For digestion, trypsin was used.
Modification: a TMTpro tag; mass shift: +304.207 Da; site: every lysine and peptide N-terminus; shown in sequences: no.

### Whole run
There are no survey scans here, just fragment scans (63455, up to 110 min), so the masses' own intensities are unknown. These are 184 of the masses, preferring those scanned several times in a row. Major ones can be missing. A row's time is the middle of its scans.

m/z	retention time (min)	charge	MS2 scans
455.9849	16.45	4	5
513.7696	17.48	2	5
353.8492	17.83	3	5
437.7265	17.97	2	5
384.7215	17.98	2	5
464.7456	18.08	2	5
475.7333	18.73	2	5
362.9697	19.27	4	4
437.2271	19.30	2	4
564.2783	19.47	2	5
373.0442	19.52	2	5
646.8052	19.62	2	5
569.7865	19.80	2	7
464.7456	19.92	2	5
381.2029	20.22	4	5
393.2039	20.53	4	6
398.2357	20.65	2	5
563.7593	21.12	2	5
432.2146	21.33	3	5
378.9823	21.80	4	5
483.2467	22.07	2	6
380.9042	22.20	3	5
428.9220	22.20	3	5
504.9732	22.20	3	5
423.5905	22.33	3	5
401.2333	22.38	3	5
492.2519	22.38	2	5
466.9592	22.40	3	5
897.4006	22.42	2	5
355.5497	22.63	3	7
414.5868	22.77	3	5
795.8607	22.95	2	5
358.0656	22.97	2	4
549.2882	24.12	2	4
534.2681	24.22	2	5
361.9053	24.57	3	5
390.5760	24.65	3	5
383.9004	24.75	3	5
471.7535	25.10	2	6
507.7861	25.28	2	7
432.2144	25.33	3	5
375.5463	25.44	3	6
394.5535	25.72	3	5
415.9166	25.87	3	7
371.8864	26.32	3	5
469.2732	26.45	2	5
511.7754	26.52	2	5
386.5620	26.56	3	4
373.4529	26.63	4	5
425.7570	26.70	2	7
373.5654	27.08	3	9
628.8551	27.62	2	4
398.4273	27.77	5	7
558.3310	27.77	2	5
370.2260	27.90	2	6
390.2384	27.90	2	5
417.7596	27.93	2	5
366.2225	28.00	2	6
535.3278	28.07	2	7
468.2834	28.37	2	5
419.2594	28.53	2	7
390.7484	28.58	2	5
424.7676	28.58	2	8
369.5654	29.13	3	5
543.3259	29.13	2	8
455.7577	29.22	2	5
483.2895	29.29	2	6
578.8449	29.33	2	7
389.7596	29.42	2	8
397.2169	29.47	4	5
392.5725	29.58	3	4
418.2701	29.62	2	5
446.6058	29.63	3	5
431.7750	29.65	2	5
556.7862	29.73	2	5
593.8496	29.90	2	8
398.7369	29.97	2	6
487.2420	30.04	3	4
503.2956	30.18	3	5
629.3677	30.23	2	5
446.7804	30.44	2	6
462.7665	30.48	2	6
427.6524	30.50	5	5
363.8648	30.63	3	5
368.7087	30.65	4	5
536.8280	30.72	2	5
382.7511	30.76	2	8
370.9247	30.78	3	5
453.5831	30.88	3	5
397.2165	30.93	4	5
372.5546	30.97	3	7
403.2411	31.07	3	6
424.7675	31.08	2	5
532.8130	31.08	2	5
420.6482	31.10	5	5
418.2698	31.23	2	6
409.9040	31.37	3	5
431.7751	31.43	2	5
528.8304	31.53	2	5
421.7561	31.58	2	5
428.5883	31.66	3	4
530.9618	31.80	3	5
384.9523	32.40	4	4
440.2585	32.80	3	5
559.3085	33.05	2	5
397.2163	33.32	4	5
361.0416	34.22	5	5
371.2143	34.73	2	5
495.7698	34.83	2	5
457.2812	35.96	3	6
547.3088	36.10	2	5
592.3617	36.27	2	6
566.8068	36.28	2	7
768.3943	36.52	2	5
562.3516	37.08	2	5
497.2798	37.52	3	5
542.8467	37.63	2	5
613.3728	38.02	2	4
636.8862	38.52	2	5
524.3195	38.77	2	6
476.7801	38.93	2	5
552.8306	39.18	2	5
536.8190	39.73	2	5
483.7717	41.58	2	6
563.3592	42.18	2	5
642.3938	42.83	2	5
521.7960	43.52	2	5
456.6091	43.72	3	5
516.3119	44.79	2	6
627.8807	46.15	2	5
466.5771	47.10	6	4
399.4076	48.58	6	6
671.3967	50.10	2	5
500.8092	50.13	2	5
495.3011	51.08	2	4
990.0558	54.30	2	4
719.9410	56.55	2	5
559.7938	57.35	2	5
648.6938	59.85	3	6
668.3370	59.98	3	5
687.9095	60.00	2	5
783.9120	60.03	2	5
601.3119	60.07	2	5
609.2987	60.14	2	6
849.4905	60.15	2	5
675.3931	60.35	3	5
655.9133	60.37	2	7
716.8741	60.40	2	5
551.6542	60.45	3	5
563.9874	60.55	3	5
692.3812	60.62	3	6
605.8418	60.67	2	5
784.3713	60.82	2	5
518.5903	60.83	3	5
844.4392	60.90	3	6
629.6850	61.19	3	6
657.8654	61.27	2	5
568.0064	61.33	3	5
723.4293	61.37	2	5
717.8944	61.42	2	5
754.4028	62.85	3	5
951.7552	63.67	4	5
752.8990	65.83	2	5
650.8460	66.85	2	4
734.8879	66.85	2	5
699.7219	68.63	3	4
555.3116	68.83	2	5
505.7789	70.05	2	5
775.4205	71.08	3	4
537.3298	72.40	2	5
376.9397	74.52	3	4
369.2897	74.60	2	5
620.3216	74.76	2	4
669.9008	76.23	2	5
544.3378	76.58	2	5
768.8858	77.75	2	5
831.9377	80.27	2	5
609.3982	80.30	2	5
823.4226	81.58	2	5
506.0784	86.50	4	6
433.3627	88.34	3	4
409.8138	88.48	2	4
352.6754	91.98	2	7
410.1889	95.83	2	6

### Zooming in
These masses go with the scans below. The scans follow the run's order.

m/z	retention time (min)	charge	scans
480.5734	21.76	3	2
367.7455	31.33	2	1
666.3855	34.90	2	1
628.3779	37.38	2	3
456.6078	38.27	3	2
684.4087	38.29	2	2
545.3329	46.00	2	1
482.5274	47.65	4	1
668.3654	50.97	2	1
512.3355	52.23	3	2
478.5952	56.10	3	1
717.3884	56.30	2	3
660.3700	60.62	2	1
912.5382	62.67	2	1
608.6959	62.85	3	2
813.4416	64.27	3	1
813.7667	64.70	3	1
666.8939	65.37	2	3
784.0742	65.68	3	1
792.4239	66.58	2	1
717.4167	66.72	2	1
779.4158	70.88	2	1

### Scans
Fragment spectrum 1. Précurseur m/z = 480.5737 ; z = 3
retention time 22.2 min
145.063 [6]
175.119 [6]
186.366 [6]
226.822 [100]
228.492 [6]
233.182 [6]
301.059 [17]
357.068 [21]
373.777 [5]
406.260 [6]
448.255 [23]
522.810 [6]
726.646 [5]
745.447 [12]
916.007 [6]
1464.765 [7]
Peptide call: no reliable match

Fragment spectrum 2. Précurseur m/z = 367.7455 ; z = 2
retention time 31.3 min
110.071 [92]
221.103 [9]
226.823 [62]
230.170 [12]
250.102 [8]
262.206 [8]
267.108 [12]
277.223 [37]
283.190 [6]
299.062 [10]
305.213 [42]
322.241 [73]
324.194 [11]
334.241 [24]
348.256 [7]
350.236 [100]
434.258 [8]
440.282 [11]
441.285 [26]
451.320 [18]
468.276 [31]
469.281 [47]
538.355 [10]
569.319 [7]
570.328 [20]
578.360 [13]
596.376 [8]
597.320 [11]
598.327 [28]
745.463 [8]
Peptide call: none found

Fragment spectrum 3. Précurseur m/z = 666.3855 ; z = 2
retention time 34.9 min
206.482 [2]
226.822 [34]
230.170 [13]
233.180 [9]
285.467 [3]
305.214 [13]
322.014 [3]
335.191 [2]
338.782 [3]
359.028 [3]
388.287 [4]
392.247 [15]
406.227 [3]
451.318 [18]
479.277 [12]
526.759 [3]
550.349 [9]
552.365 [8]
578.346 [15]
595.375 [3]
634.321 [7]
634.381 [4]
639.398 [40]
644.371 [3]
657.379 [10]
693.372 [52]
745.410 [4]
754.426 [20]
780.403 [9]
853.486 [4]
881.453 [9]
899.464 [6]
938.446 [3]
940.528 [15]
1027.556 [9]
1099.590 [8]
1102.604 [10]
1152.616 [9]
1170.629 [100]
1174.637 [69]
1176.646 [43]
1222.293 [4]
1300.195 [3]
Peptide call: SSVDSTK
Estimated probability: 99%
Competing matches: none close
Matched peaks:
tag ion	305.214
b1	392.247
y1	451.318
b2	479.277
a3	550.349
y2	552.365
b3	578.346
y3	639.398
precursor-H2O(2+)	657.379
b4	693.372
y4	754.426
b5	780.403
y5	853.486
b6	881.453
y6	940.528

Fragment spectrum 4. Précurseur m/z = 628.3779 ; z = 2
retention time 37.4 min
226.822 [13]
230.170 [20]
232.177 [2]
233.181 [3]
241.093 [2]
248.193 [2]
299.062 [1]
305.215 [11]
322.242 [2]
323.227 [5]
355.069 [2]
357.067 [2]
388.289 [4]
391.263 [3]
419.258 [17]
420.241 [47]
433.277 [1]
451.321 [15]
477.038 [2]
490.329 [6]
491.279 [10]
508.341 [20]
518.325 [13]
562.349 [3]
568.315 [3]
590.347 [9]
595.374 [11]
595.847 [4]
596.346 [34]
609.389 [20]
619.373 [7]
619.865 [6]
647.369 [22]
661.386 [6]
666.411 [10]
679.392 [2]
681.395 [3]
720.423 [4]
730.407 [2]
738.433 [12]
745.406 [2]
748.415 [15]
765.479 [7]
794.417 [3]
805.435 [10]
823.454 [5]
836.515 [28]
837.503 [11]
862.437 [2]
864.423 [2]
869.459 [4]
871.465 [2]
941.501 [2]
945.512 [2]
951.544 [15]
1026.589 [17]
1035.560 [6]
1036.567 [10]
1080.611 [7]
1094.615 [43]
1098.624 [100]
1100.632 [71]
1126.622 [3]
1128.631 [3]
Peptide call: N(+0.98)AVASGK
Estimated probability: 98%
Competing matches: none close
Matched peaks:
tag ion	305.215
b1	420.241
y1	451.321
y2-H2O	490.329
b2	491.279
y2	508.341
a3	562.349
b3	590.347
y3	595.374
precursor-H2O(2+)	619.373
precursor-NH3(2+)	619.865
b4	661.386
y4	666.411
a5	720.423
b5-H2O	730.407
b5	748.415
y5	765.479
b6	805.435
y6	836.515

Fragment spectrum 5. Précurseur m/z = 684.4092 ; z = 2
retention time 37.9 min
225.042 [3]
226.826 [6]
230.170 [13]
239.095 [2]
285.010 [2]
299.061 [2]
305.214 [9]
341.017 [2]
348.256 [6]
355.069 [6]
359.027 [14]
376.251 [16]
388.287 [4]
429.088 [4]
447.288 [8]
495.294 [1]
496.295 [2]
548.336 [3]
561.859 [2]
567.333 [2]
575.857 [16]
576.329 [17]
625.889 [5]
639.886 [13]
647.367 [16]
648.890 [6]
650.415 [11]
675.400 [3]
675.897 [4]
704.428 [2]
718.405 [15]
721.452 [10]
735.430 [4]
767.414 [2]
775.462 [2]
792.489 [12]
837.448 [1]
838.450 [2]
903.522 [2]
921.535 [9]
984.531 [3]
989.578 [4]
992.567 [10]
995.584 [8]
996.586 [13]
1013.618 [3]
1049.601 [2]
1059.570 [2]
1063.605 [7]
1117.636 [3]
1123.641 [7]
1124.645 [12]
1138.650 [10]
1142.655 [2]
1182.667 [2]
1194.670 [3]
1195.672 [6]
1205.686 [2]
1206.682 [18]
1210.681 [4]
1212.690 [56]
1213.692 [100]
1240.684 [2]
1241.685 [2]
Peptide call: AAEAAKQA
Estimated probability: 99%
Competing matches: none close
Matched peaks:
tag ion	305.214
a1	348.256
b1	376.251
b2	447.288
a3	548.336
b6(2+)	575.857
b3	576.329
b7(2+)	639.886
b4	647.367
y3	650.415
precursor-H2O(2+)	675.400
precursor-NH3(2+)	675.897
y4-NH3	704.428
b5	718.405
y4	721.452
y5-NH3	775.462
y5	792.489
y6-H2O	903.522
y6	921.535
y7	992.567

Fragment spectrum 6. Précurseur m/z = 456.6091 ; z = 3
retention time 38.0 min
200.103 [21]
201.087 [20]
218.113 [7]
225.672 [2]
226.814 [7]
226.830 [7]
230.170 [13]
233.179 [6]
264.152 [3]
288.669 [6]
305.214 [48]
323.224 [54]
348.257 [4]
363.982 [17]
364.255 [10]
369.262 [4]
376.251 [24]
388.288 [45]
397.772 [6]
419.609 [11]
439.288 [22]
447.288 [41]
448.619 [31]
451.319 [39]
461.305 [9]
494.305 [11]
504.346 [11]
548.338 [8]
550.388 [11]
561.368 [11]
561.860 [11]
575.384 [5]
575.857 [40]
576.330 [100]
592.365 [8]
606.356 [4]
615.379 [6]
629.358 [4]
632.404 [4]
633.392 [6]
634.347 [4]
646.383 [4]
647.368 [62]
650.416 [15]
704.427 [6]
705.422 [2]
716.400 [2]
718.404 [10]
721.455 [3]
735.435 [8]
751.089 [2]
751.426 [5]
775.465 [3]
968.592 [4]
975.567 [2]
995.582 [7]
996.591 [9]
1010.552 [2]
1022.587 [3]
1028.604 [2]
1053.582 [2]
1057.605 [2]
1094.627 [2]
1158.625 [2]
The same neutral mass as scan 5, in a different charge state and at about the same time. The peaks in common include that scan's b1, b2, b3, b4, b5, b6(2+), y3 and y4.
Peptide call: AAEAAKQA
Estimated probability: 99%
Competing matches: none close
Matched peaks:
y2-H2O	200.103
y2-NH3	201.087
y2	218.113
tag ion	305.214
a1	348.257
b1	376.251
b2	447.288
internal AK	504.346
a3	548.338
internal KQ	561.368
internal AAK	575.384
b6(2+)	575.857
b3	576.330
b4-H2O	629.358
y3-H2O	632.404
y3-NH3	633.392
b4	647.368
y3	650.416
y4-NH3	704.427
b5	718.404
y4	721.455
y5-NH3	775.465

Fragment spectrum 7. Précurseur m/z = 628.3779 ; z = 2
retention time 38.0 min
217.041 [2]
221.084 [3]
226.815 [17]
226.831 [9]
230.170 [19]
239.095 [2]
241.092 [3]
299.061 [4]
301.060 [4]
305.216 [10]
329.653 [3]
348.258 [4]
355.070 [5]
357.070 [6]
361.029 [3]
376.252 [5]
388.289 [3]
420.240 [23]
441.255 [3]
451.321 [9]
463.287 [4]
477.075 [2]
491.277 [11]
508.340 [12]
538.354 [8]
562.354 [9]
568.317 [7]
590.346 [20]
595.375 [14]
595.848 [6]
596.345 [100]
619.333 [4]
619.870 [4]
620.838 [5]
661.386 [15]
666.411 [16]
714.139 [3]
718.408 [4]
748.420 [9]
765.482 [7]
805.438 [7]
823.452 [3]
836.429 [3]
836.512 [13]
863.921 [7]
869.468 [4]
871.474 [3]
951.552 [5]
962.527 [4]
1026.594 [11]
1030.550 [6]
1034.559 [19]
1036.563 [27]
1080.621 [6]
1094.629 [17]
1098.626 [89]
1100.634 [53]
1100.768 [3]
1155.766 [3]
The same precursor as scan 4. Shared peaks include scan 4's b5, b6, y1, y2, y3, y4, y5 and y6.
Peptide call: N(+0.98)AVASGK
Estimated probability: 99%
Competing matches: none close
Matched peaks:
tag ion	305.216
b1	420.240
y1	451.321
a2	463.287
b2	491.277
y2	508.340
a3	562.354
b3	590.346
y3	595.375
precursor-NH3(2+)	619.870
b4	661.386
y4	666.411
b5	748.420
y5	765.482
b6	805.438
y6	836.512

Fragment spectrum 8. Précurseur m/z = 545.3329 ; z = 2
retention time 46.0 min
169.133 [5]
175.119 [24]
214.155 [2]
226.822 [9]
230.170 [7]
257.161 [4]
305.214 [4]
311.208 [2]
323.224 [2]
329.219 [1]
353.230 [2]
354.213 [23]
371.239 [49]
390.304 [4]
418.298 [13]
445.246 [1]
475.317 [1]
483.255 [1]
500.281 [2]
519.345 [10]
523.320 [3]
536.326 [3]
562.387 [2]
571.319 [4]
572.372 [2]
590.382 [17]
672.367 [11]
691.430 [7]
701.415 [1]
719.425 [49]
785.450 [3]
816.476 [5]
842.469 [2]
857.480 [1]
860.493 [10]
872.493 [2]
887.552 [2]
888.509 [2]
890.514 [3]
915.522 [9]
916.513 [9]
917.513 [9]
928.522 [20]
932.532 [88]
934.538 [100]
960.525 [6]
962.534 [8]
Peptide call: LTAEPVR
Estimated probability: 99%
Competing matches: none close
Matched peaks:
y1	175.119
y2-NH3	257.161
tag ion	305.214
y3-H2O	353.230
y3-NH3	354.213
y3	371.239
a1	390.304
b1	418.298
y4-NH3	483.255
y4	500.281
b2	519.345
precursor-H2O(2+)	536.326
a3	562.387
y5	571.319
b3-H2O	572.372
b3	590.382
y6	672.367
a4	691.430
b4-H2O	701.415
b4	719.425
b5	816.476

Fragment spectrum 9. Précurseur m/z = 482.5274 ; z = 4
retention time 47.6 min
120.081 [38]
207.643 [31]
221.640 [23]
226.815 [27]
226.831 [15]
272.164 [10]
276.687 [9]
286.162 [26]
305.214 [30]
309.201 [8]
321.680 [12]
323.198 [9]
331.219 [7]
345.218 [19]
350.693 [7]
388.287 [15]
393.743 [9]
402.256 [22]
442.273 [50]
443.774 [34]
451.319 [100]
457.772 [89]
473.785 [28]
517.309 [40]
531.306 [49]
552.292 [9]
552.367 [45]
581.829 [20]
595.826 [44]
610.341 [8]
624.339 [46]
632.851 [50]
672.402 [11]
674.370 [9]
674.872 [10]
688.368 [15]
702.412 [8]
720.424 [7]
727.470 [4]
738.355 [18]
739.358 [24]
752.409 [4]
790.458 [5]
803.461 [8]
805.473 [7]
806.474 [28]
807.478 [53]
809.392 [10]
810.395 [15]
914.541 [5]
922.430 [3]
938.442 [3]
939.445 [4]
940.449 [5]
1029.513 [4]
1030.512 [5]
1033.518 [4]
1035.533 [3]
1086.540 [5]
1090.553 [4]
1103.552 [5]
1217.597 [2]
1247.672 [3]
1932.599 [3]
Peptide call: VREPQFEGQTK
Estimated probability: 99%
Competing matches: none close
Matched peaks:
imm. F	120.081
y2(2+)	276.687
tag ion	305.214
b3(2+)	345.218
b4(2+)	393.743
y1	451.319
b5(2+)	457.772
b6(2+)	531.306
y2	552.367
b7(2+)	595.826
b8(2+)	624.339
b3-NH3	672.402
b9(2+)	688.368
y4-NH3	720.424
b5	914.541
b8	1247.672

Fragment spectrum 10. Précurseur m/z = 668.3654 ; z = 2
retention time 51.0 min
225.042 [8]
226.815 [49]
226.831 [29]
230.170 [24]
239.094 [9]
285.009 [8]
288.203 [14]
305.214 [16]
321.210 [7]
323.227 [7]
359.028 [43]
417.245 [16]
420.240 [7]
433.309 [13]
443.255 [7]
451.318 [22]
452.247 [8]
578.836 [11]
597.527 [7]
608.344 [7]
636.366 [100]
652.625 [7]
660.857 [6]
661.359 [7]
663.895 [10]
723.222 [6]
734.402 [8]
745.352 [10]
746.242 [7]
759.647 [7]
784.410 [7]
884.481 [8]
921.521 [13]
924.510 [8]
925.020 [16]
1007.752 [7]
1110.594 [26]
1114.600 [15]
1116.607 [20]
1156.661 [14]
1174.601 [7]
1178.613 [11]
Peptide call: M(+15.99)VGPVDEIR
Estimated probability: 90%
Competing matches: none close
Matched peaks:
y2	288.203
tag ion	305.214
y3	417.245
b1	452.247
b3	608.344
precursor-CH4SO(2+)	636.366
y8	884.481

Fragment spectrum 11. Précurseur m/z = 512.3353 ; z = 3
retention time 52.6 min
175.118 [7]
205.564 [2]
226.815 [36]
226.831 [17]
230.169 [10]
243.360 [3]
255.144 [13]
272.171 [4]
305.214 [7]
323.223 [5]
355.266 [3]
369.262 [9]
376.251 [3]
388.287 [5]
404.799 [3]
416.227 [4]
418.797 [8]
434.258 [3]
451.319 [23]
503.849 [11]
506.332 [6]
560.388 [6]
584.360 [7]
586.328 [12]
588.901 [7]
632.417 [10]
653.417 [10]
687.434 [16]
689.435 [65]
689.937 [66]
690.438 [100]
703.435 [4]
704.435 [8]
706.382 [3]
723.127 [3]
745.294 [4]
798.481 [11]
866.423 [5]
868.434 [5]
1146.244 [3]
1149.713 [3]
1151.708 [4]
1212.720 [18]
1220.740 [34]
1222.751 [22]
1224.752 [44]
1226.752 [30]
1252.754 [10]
Peptide call: KVIGIGSPR
Estimated probability: 99%
Competing matches: none close
Matched peaks:
y1	175.118
y2-NH3	255.144
y2	272.171
tag ion	305.214
b1(2+)	369.262
y4	416.227
b2(2+)	418.797
b4(2+)	503.849
precursor-H2O(3+)	506.332
b5(2+)	560.388
y6	586.328
b6(2+)	588.901
b7(2+)	632.417
y8	798.481

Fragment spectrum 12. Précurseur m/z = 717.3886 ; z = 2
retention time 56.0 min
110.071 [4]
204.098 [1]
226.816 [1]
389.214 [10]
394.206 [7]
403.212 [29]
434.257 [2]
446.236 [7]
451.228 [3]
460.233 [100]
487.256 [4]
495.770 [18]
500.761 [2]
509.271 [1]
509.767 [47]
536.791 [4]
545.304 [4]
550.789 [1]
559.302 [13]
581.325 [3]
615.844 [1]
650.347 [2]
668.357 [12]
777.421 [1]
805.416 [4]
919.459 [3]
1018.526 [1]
Peptide call: EFSHNVVLAN
Estimated probability: 99%
Competing matches: none close
Matched peaks:
imm. H	110.071
y2	204.098
b1	434.257
b5-H2O(2+)	451.228
b5(2+)	460.233
y9(2+)	500.761
b6(2+)	509.767
b7-NH3(2+)	550.789
b7(2+)	559.302
b2	581.325
b8(2+)	615.844
b3-H2O	650.347
b3	668.357
a4	777.421
b4	805.416
b5	919.459
b6	1018.526

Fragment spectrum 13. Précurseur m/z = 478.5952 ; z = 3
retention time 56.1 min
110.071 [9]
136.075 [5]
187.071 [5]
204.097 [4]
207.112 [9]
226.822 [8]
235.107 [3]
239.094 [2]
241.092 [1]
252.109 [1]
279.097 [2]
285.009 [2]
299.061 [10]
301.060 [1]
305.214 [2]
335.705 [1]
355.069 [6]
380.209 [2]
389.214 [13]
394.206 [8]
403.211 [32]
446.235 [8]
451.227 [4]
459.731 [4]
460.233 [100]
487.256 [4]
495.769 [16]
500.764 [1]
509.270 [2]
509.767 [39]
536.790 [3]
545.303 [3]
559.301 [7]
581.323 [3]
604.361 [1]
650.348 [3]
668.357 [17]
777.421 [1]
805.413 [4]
The same neutral mass as scan 12, in a different charge state and at about the same time. Shared peaks include scan 12's b2, b3, b4, b5(2+), b6(2+), b7(2+), y2 and y9(2+).
Peptide call: EFSHNVVLAN
Estimated probability: 99%
Competing matches: none close
Matched peaks:
imm. H	110.071
y2-NH3	187.071
y2	204.097
internal FS-CO	207.112
internal FS	235.107
internal HN	252.109
tag ion	305.214
b4-H2O(2+)	394.206
b4(2+)	403.211
b5-H2O(2+)	451.227
b5(2+)	460.233
y9(2+)	500.764
b6(2+)	509.767
b7(2+)	559.301
b2	581.323
b3-H2O	650.348
b3	668.357
a4	777.421
b4	805.413

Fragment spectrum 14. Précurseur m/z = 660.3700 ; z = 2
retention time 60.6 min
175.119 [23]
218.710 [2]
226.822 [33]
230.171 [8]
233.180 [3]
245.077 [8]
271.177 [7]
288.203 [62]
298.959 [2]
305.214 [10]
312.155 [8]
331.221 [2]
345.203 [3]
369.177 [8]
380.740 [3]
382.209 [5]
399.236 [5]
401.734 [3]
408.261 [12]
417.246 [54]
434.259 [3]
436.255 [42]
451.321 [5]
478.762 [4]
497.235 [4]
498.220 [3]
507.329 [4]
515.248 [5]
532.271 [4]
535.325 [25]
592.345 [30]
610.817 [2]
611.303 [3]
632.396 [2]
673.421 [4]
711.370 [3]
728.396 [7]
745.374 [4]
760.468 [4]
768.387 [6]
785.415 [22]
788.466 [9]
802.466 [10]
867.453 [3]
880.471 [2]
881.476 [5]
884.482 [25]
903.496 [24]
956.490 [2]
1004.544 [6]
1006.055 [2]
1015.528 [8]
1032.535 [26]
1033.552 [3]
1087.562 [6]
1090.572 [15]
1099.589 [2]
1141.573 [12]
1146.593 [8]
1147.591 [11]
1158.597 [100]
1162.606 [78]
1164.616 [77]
Relative to scan 10, the neutral mass is about 15.99 Da lighter. The peaks in common include scan 10's y2, y3 and y8. Shifted by that mass: scan 10's b1 to 436.255, b3 to 592.345.
Peptide call: MVGPVDEIR
Estimated probability: 99%
Competing matches: none close
Matched peaks:
y1	175.119
internal DE	245.077
y2-NH3	271.177
y2	288.203
tag ion	305.214
internal PVD	312.155
internal GPVD	369.177
y3-H2O	399.236
a1	408.261
y3	417.246
b1	436.255
a2	507.329
y4-NH3	515.248
y4	532.271
b2	535.325
b3	592.345
y6-NH3	711.370
y6	728.396
a5	760.468
y7-NH3	768.387
y7	785.415
b5	788.466
y8-NH3	867.453
y8	884.482
b6	903.496
a7	1004.544
b7	1032.535

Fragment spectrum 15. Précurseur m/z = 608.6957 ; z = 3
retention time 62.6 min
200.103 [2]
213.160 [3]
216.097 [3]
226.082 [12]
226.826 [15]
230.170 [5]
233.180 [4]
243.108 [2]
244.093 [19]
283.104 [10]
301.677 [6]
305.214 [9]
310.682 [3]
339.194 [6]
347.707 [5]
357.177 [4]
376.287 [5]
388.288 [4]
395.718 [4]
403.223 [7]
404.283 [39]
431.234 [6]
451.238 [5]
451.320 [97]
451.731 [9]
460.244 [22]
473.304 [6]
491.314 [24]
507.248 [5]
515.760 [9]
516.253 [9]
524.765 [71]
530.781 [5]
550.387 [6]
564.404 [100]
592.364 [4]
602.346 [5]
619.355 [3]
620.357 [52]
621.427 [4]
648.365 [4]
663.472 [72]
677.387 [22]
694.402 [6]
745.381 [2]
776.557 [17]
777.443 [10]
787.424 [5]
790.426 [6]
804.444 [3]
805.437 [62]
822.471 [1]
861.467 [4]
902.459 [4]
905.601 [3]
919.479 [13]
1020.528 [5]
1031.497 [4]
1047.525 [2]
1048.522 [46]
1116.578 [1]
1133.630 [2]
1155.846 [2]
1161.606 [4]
Peptide call: VSEGQNEIVLK
Estimated probability: 99%
Competing matches: none close
Matched peaks:
internal IV	213.160
internal NE-CO	216.097
internal NE-H2O	226.082
internal QN	243.108
internal NE	244.093
tag ion	305.214
internal NEI	357.177
a1	376.287
b1	404.283
y1	451.320
b2-H2O	473.304
b2	491.314
y2	564.404
a3	592.364
b3-H2O	602.346
b3	620.357
y3	663.472
y4	776.557
a5	777.443
b5-H2O	787.424
b5	805.437
b6-NH3	902.459
y5	905.601
b6	919.479
a7	1020.528
b7-NH3	1031.497
b7	1048.522
b8	1161.606

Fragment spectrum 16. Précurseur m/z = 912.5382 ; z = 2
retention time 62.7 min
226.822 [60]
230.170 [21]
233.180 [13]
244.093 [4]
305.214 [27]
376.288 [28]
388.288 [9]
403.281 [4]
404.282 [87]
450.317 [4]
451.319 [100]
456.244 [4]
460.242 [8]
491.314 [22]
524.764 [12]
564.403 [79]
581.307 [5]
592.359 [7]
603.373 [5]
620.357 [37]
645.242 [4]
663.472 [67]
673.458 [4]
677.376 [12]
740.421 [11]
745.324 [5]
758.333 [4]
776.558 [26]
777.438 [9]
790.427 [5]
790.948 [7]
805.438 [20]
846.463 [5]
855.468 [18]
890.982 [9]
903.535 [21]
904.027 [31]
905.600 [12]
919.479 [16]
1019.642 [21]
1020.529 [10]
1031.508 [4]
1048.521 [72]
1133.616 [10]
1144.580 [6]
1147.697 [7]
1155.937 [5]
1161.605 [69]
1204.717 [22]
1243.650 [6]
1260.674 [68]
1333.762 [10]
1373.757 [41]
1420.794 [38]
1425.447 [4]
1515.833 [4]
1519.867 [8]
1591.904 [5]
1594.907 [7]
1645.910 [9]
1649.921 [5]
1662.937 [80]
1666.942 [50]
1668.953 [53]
Same neutral mass as scan 15, at another charge and at about the same time. Shared peaks include scan 15's b6, b7, b8, y1, y2, y3, y4 and y5.
Peptide call: VSEGQNEIVLK
Estimated probability: 99%
Competing matches: none close
Matched peaks:
internal NE	244.093
tag ion	305.214
a1	376.288
b1	404.282
y1	451.319
internal NEIV	456.244
b2	491.314
y2	564.403
a3	592.359
b3	620.357
y3	663.472
b4	677.376
y4	776.558
a5	777.438
b5	805.438
precursor-H2O(2+)	903.535
precursor-NH3(2+)	904.027
y5	905.600
b6	919.479
y6	1019.642
a7	1020.529
b7	1048.521
a8	1133.616
b8-NH3	1144.580
y7	1147.697
b8	1161.605
y8	1204.717
b9-NH3	1243.650
b9	1260.674
y9	1333.762
b10	1373.757
y10	1420.794

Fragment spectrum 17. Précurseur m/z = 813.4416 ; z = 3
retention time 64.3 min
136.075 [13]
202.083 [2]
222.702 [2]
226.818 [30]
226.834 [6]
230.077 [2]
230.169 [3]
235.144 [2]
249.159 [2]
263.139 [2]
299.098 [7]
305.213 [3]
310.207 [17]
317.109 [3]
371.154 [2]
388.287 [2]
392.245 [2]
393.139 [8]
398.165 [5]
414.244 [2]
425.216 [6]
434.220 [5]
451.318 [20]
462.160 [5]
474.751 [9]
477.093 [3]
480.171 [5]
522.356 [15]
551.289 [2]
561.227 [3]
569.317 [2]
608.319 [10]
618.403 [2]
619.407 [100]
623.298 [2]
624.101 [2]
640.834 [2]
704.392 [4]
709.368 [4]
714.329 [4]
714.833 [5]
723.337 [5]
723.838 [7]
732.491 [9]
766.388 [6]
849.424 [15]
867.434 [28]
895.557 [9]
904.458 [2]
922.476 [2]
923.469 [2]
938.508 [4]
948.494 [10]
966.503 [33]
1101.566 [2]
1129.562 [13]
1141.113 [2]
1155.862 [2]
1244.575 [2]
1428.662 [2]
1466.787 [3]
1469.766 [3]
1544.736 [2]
Peptide call: STDTGTVYNNSVYIPAK
Estimated probability: 99%
Competing matches: none close
Matched peaks:
imm. Y	136.075
internal NS	202.083
internal VY-CO	235.144
internal VY	263.139
tag ion	305.213
y3(2+)	310.207
b1	392.245
y1	451.318
y2	522.356
b3	608.319
y3	619.407
b4	709.368
y4	732.491
b5	766.388
b6-H2O	849.424
b6	867.434
y5	895.557
a7	938.508
b7-H2O	948.494
b7	966.503
a8	1101.566
b8	1129.562

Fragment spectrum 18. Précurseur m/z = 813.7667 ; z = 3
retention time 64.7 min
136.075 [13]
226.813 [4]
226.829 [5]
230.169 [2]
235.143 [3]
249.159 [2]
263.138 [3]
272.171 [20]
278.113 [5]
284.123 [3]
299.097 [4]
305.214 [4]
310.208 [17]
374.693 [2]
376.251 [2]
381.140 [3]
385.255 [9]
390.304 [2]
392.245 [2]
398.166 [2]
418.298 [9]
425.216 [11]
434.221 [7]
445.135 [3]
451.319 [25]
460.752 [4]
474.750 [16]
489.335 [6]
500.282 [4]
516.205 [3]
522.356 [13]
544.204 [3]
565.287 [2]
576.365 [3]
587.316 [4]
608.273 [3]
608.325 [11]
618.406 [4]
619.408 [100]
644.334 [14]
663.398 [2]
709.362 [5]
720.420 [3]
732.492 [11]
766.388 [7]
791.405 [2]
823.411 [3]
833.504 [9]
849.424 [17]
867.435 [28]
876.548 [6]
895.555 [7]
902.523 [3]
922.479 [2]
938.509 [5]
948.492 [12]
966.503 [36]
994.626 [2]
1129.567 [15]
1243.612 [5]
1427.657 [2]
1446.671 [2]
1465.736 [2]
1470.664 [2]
Compared with scan 17, this peptide measures about 0.98 Da heavier. Recurring here: that scan's b7, b8, y1, y2, y3, y3(2+), y4 and y5.
Peptide call: STDTGTVYNN(+0.98)SVYIPAK
Estimated probability: 90%
Competing matches: STDTGTVYN(+0.98)NSVYIPAK - 5%
These differ only in where the modification sits.
Matched peaks under the best match:
imm. Y	136.075
internal VY-CO	235.143
internal VY	263.138
internal YN	278.113
tag ion	305.214
y3(2+)	310.208
b1	392.245
y1	451.319
y2	522.356
b3	608.325
y3	619.408
b4	709.362
y4	732.492
b5	766.388
b6-H2O	849.424
b6	867.435
y5	895.555
a7	938.509
b7-H2O	948.492
b7	966.503
y6	994.626
b8	1129.567
b9	1243.612
b11-H2O	1427.657

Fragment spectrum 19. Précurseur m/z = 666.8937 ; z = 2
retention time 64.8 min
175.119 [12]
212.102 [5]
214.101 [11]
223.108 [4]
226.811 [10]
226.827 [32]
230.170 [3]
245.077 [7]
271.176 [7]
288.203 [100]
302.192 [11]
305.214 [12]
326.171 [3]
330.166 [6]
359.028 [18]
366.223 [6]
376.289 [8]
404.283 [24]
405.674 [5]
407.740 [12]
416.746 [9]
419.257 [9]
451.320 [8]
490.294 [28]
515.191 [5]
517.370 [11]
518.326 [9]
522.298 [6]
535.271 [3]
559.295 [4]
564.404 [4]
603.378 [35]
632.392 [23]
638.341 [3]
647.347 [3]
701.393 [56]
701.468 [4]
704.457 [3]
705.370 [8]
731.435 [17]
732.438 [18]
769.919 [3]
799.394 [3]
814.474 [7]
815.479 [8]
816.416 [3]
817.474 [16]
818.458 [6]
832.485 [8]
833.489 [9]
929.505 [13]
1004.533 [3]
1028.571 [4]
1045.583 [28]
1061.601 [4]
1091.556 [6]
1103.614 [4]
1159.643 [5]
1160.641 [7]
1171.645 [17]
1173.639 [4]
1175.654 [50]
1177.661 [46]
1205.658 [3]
Peptide call: VIDGQIN(+0.98)LR
Estimated probability: 95%
Competing matches: none close
Matched peaks:
y1	175.119
y2-NH3	271.176
y2	288.203
tag ion	305.214
a1	376.289
b1	404.283
b2	517.370
b3	632.392
y6	701.393
y7-NH3	799.394
y7	816.416
b5	817.474
y8	929.505
b7	1045.583

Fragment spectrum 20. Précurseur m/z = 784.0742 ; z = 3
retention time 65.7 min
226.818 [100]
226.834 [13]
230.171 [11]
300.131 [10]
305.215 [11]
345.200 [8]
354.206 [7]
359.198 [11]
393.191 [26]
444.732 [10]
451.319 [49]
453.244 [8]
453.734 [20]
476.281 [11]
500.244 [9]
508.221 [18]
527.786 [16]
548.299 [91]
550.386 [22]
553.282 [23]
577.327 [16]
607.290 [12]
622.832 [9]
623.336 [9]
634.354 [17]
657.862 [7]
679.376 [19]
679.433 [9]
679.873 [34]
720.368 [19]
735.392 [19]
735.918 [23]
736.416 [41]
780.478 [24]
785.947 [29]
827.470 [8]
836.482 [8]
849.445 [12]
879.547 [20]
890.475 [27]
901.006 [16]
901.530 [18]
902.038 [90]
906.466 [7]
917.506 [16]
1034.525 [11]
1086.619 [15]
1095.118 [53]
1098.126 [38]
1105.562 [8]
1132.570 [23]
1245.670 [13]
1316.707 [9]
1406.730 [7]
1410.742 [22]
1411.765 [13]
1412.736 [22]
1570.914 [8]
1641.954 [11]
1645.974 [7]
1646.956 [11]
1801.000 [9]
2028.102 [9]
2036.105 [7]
Peptide call: GGGTGTNGQALNQGIIVDMSR
Estimated probability: 99%
Competing matches: none close
Matched peaks:
internal NGQ	300.131
tag ion	305.215
y3	393.191
b3	476.281
y4	508.221
b4	577.327
y5	607.290
y11(2+)	623.336
b5	634.354
y6	720.368
b6	735.392
b7	849.445
y8	890.475
b8	906.466
b9	1034.525
b10	1105.562
y10	1132.570
y11	1245.670
y12	1316.707

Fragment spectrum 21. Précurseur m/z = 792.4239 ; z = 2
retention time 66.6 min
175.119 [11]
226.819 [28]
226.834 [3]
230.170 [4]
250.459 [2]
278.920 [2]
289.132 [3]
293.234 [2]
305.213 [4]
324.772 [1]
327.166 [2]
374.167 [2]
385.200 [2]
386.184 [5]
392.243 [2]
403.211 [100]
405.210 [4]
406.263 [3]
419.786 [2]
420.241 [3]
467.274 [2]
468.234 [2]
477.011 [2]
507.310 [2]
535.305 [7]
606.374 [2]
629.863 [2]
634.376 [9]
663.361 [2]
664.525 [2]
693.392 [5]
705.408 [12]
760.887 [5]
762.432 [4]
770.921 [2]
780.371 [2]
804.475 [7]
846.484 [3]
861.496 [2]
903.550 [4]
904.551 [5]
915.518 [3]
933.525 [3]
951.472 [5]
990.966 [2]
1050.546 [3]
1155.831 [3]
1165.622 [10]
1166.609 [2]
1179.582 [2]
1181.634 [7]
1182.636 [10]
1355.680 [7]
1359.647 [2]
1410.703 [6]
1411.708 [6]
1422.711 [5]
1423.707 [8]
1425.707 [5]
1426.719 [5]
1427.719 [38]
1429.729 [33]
Peptide call: TEVAVVYDPMR
Estimated probability: 99%
Competing matches: none close
Matched peaks:
y1	175.119
y2-NH3	289.132
tag ion	305.213
y3-H2O	385.200
y3-NH3	386.184
y3	403.211
b1	406.263
a2	507.310
b2	535.305
a3	606.374
b3	634.376
b4	705.408
y6	780.371
b5	804.475
b6	903.550
b8	1181.634
b8 isotope	1182.636

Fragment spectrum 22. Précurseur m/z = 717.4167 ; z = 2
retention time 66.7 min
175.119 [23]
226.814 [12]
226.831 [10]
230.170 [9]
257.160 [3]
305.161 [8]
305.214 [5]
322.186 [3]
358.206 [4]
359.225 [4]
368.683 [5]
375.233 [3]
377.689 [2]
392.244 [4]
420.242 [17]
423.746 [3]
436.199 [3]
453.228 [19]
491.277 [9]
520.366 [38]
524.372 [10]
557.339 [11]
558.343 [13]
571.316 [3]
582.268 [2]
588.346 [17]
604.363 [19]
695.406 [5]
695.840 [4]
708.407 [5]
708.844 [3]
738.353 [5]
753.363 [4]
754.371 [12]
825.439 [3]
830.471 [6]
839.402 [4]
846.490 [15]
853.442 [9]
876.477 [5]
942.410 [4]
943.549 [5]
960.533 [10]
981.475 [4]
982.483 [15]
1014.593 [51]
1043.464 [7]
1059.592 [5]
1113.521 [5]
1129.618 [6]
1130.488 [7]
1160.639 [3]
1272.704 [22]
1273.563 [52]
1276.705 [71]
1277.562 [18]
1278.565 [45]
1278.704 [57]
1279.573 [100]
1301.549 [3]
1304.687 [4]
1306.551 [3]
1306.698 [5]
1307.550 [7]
Peptide call: DALLENVTVR
Estimated probability: 99%
Competing matches: none close
Matched peaks:
y1	175.119
y2-NH3	257.160
tag ion	305.214
y3-NH3	358.206
y3	375.233
a1	392.244
b1	420.242
b2	491.277
y5-NH3	571.316
y5	588.346
b3	604.363
precursor-H2O(2+)	708.407
y7	830.471
b5	846.490
y8	943.549
b6	960.533
y9	1014.593
b7	1059.592
b8	1160.639

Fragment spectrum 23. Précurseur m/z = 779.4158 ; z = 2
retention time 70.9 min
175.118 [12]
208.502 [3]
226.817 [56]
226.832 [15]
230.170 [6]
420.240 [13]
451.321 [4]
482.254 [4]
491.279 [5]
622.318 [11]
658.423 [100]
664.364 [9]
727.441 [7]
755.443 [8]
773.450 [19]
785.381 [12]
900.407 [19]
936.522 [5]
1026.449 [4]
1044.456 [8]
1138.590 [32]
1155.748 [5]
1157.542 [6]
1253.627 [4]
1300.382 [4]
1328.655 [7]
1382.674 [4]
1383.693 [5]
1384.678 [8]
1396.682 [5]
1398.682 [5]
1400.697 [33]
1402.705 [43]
Peptide call: DAMYN(+0.98)GSLLIR
Estimated probability: 99%
Competing matches: none close
Matched peaks:
y1	175.118
b1	420.240
b2	491.279
b3	622.318
y6	658.423
y7-H2O	755.443
y7	773.450
b4	785.381
b5	900.407
b7-H2O	1026.449
b7	1044.456
y10	1138.590
b8	1157.542

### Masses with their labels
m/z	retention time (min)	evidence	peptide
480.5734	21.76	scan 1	unknown
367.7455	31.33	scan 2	unknown
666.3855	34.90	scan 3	SSVDSTK
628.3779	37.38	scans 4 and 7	N(+0.98)AVASGK
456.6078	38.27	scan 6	AAEAAKQA
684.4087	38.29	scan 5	AAEAAKQA
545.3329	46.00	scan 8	LTAEPVR
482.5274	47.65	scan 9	VREPQFEGQTK
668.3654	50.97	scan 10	M(+15.99)VGPVDEIR
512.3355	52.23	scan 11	KVIGIGSPR
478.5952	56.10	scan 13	EFSHNVVLAN
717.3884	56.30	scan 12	EFSHNVVLAN
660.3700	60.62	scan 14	MVGPVDEIR
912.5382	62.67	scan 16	VSEGQNEIVLK
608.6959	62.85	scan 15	VSEGQNEIVLK
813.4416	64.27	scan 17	STDTGTVYNNSVYIPAK
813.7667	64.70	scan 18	STDTGTVYNN(+0.98)SVYIPAK (site uncertain)
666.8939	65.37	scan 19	VIDGQIN(+0.98)LR
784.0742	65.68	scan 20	GGGTGTNGQALNQGIIVDMSR
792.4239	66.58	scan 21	TEVAVVYDPMR
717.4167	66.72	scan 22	DALLENVTVR
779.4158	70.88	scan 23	DAMYN(+0.98)GSLLIR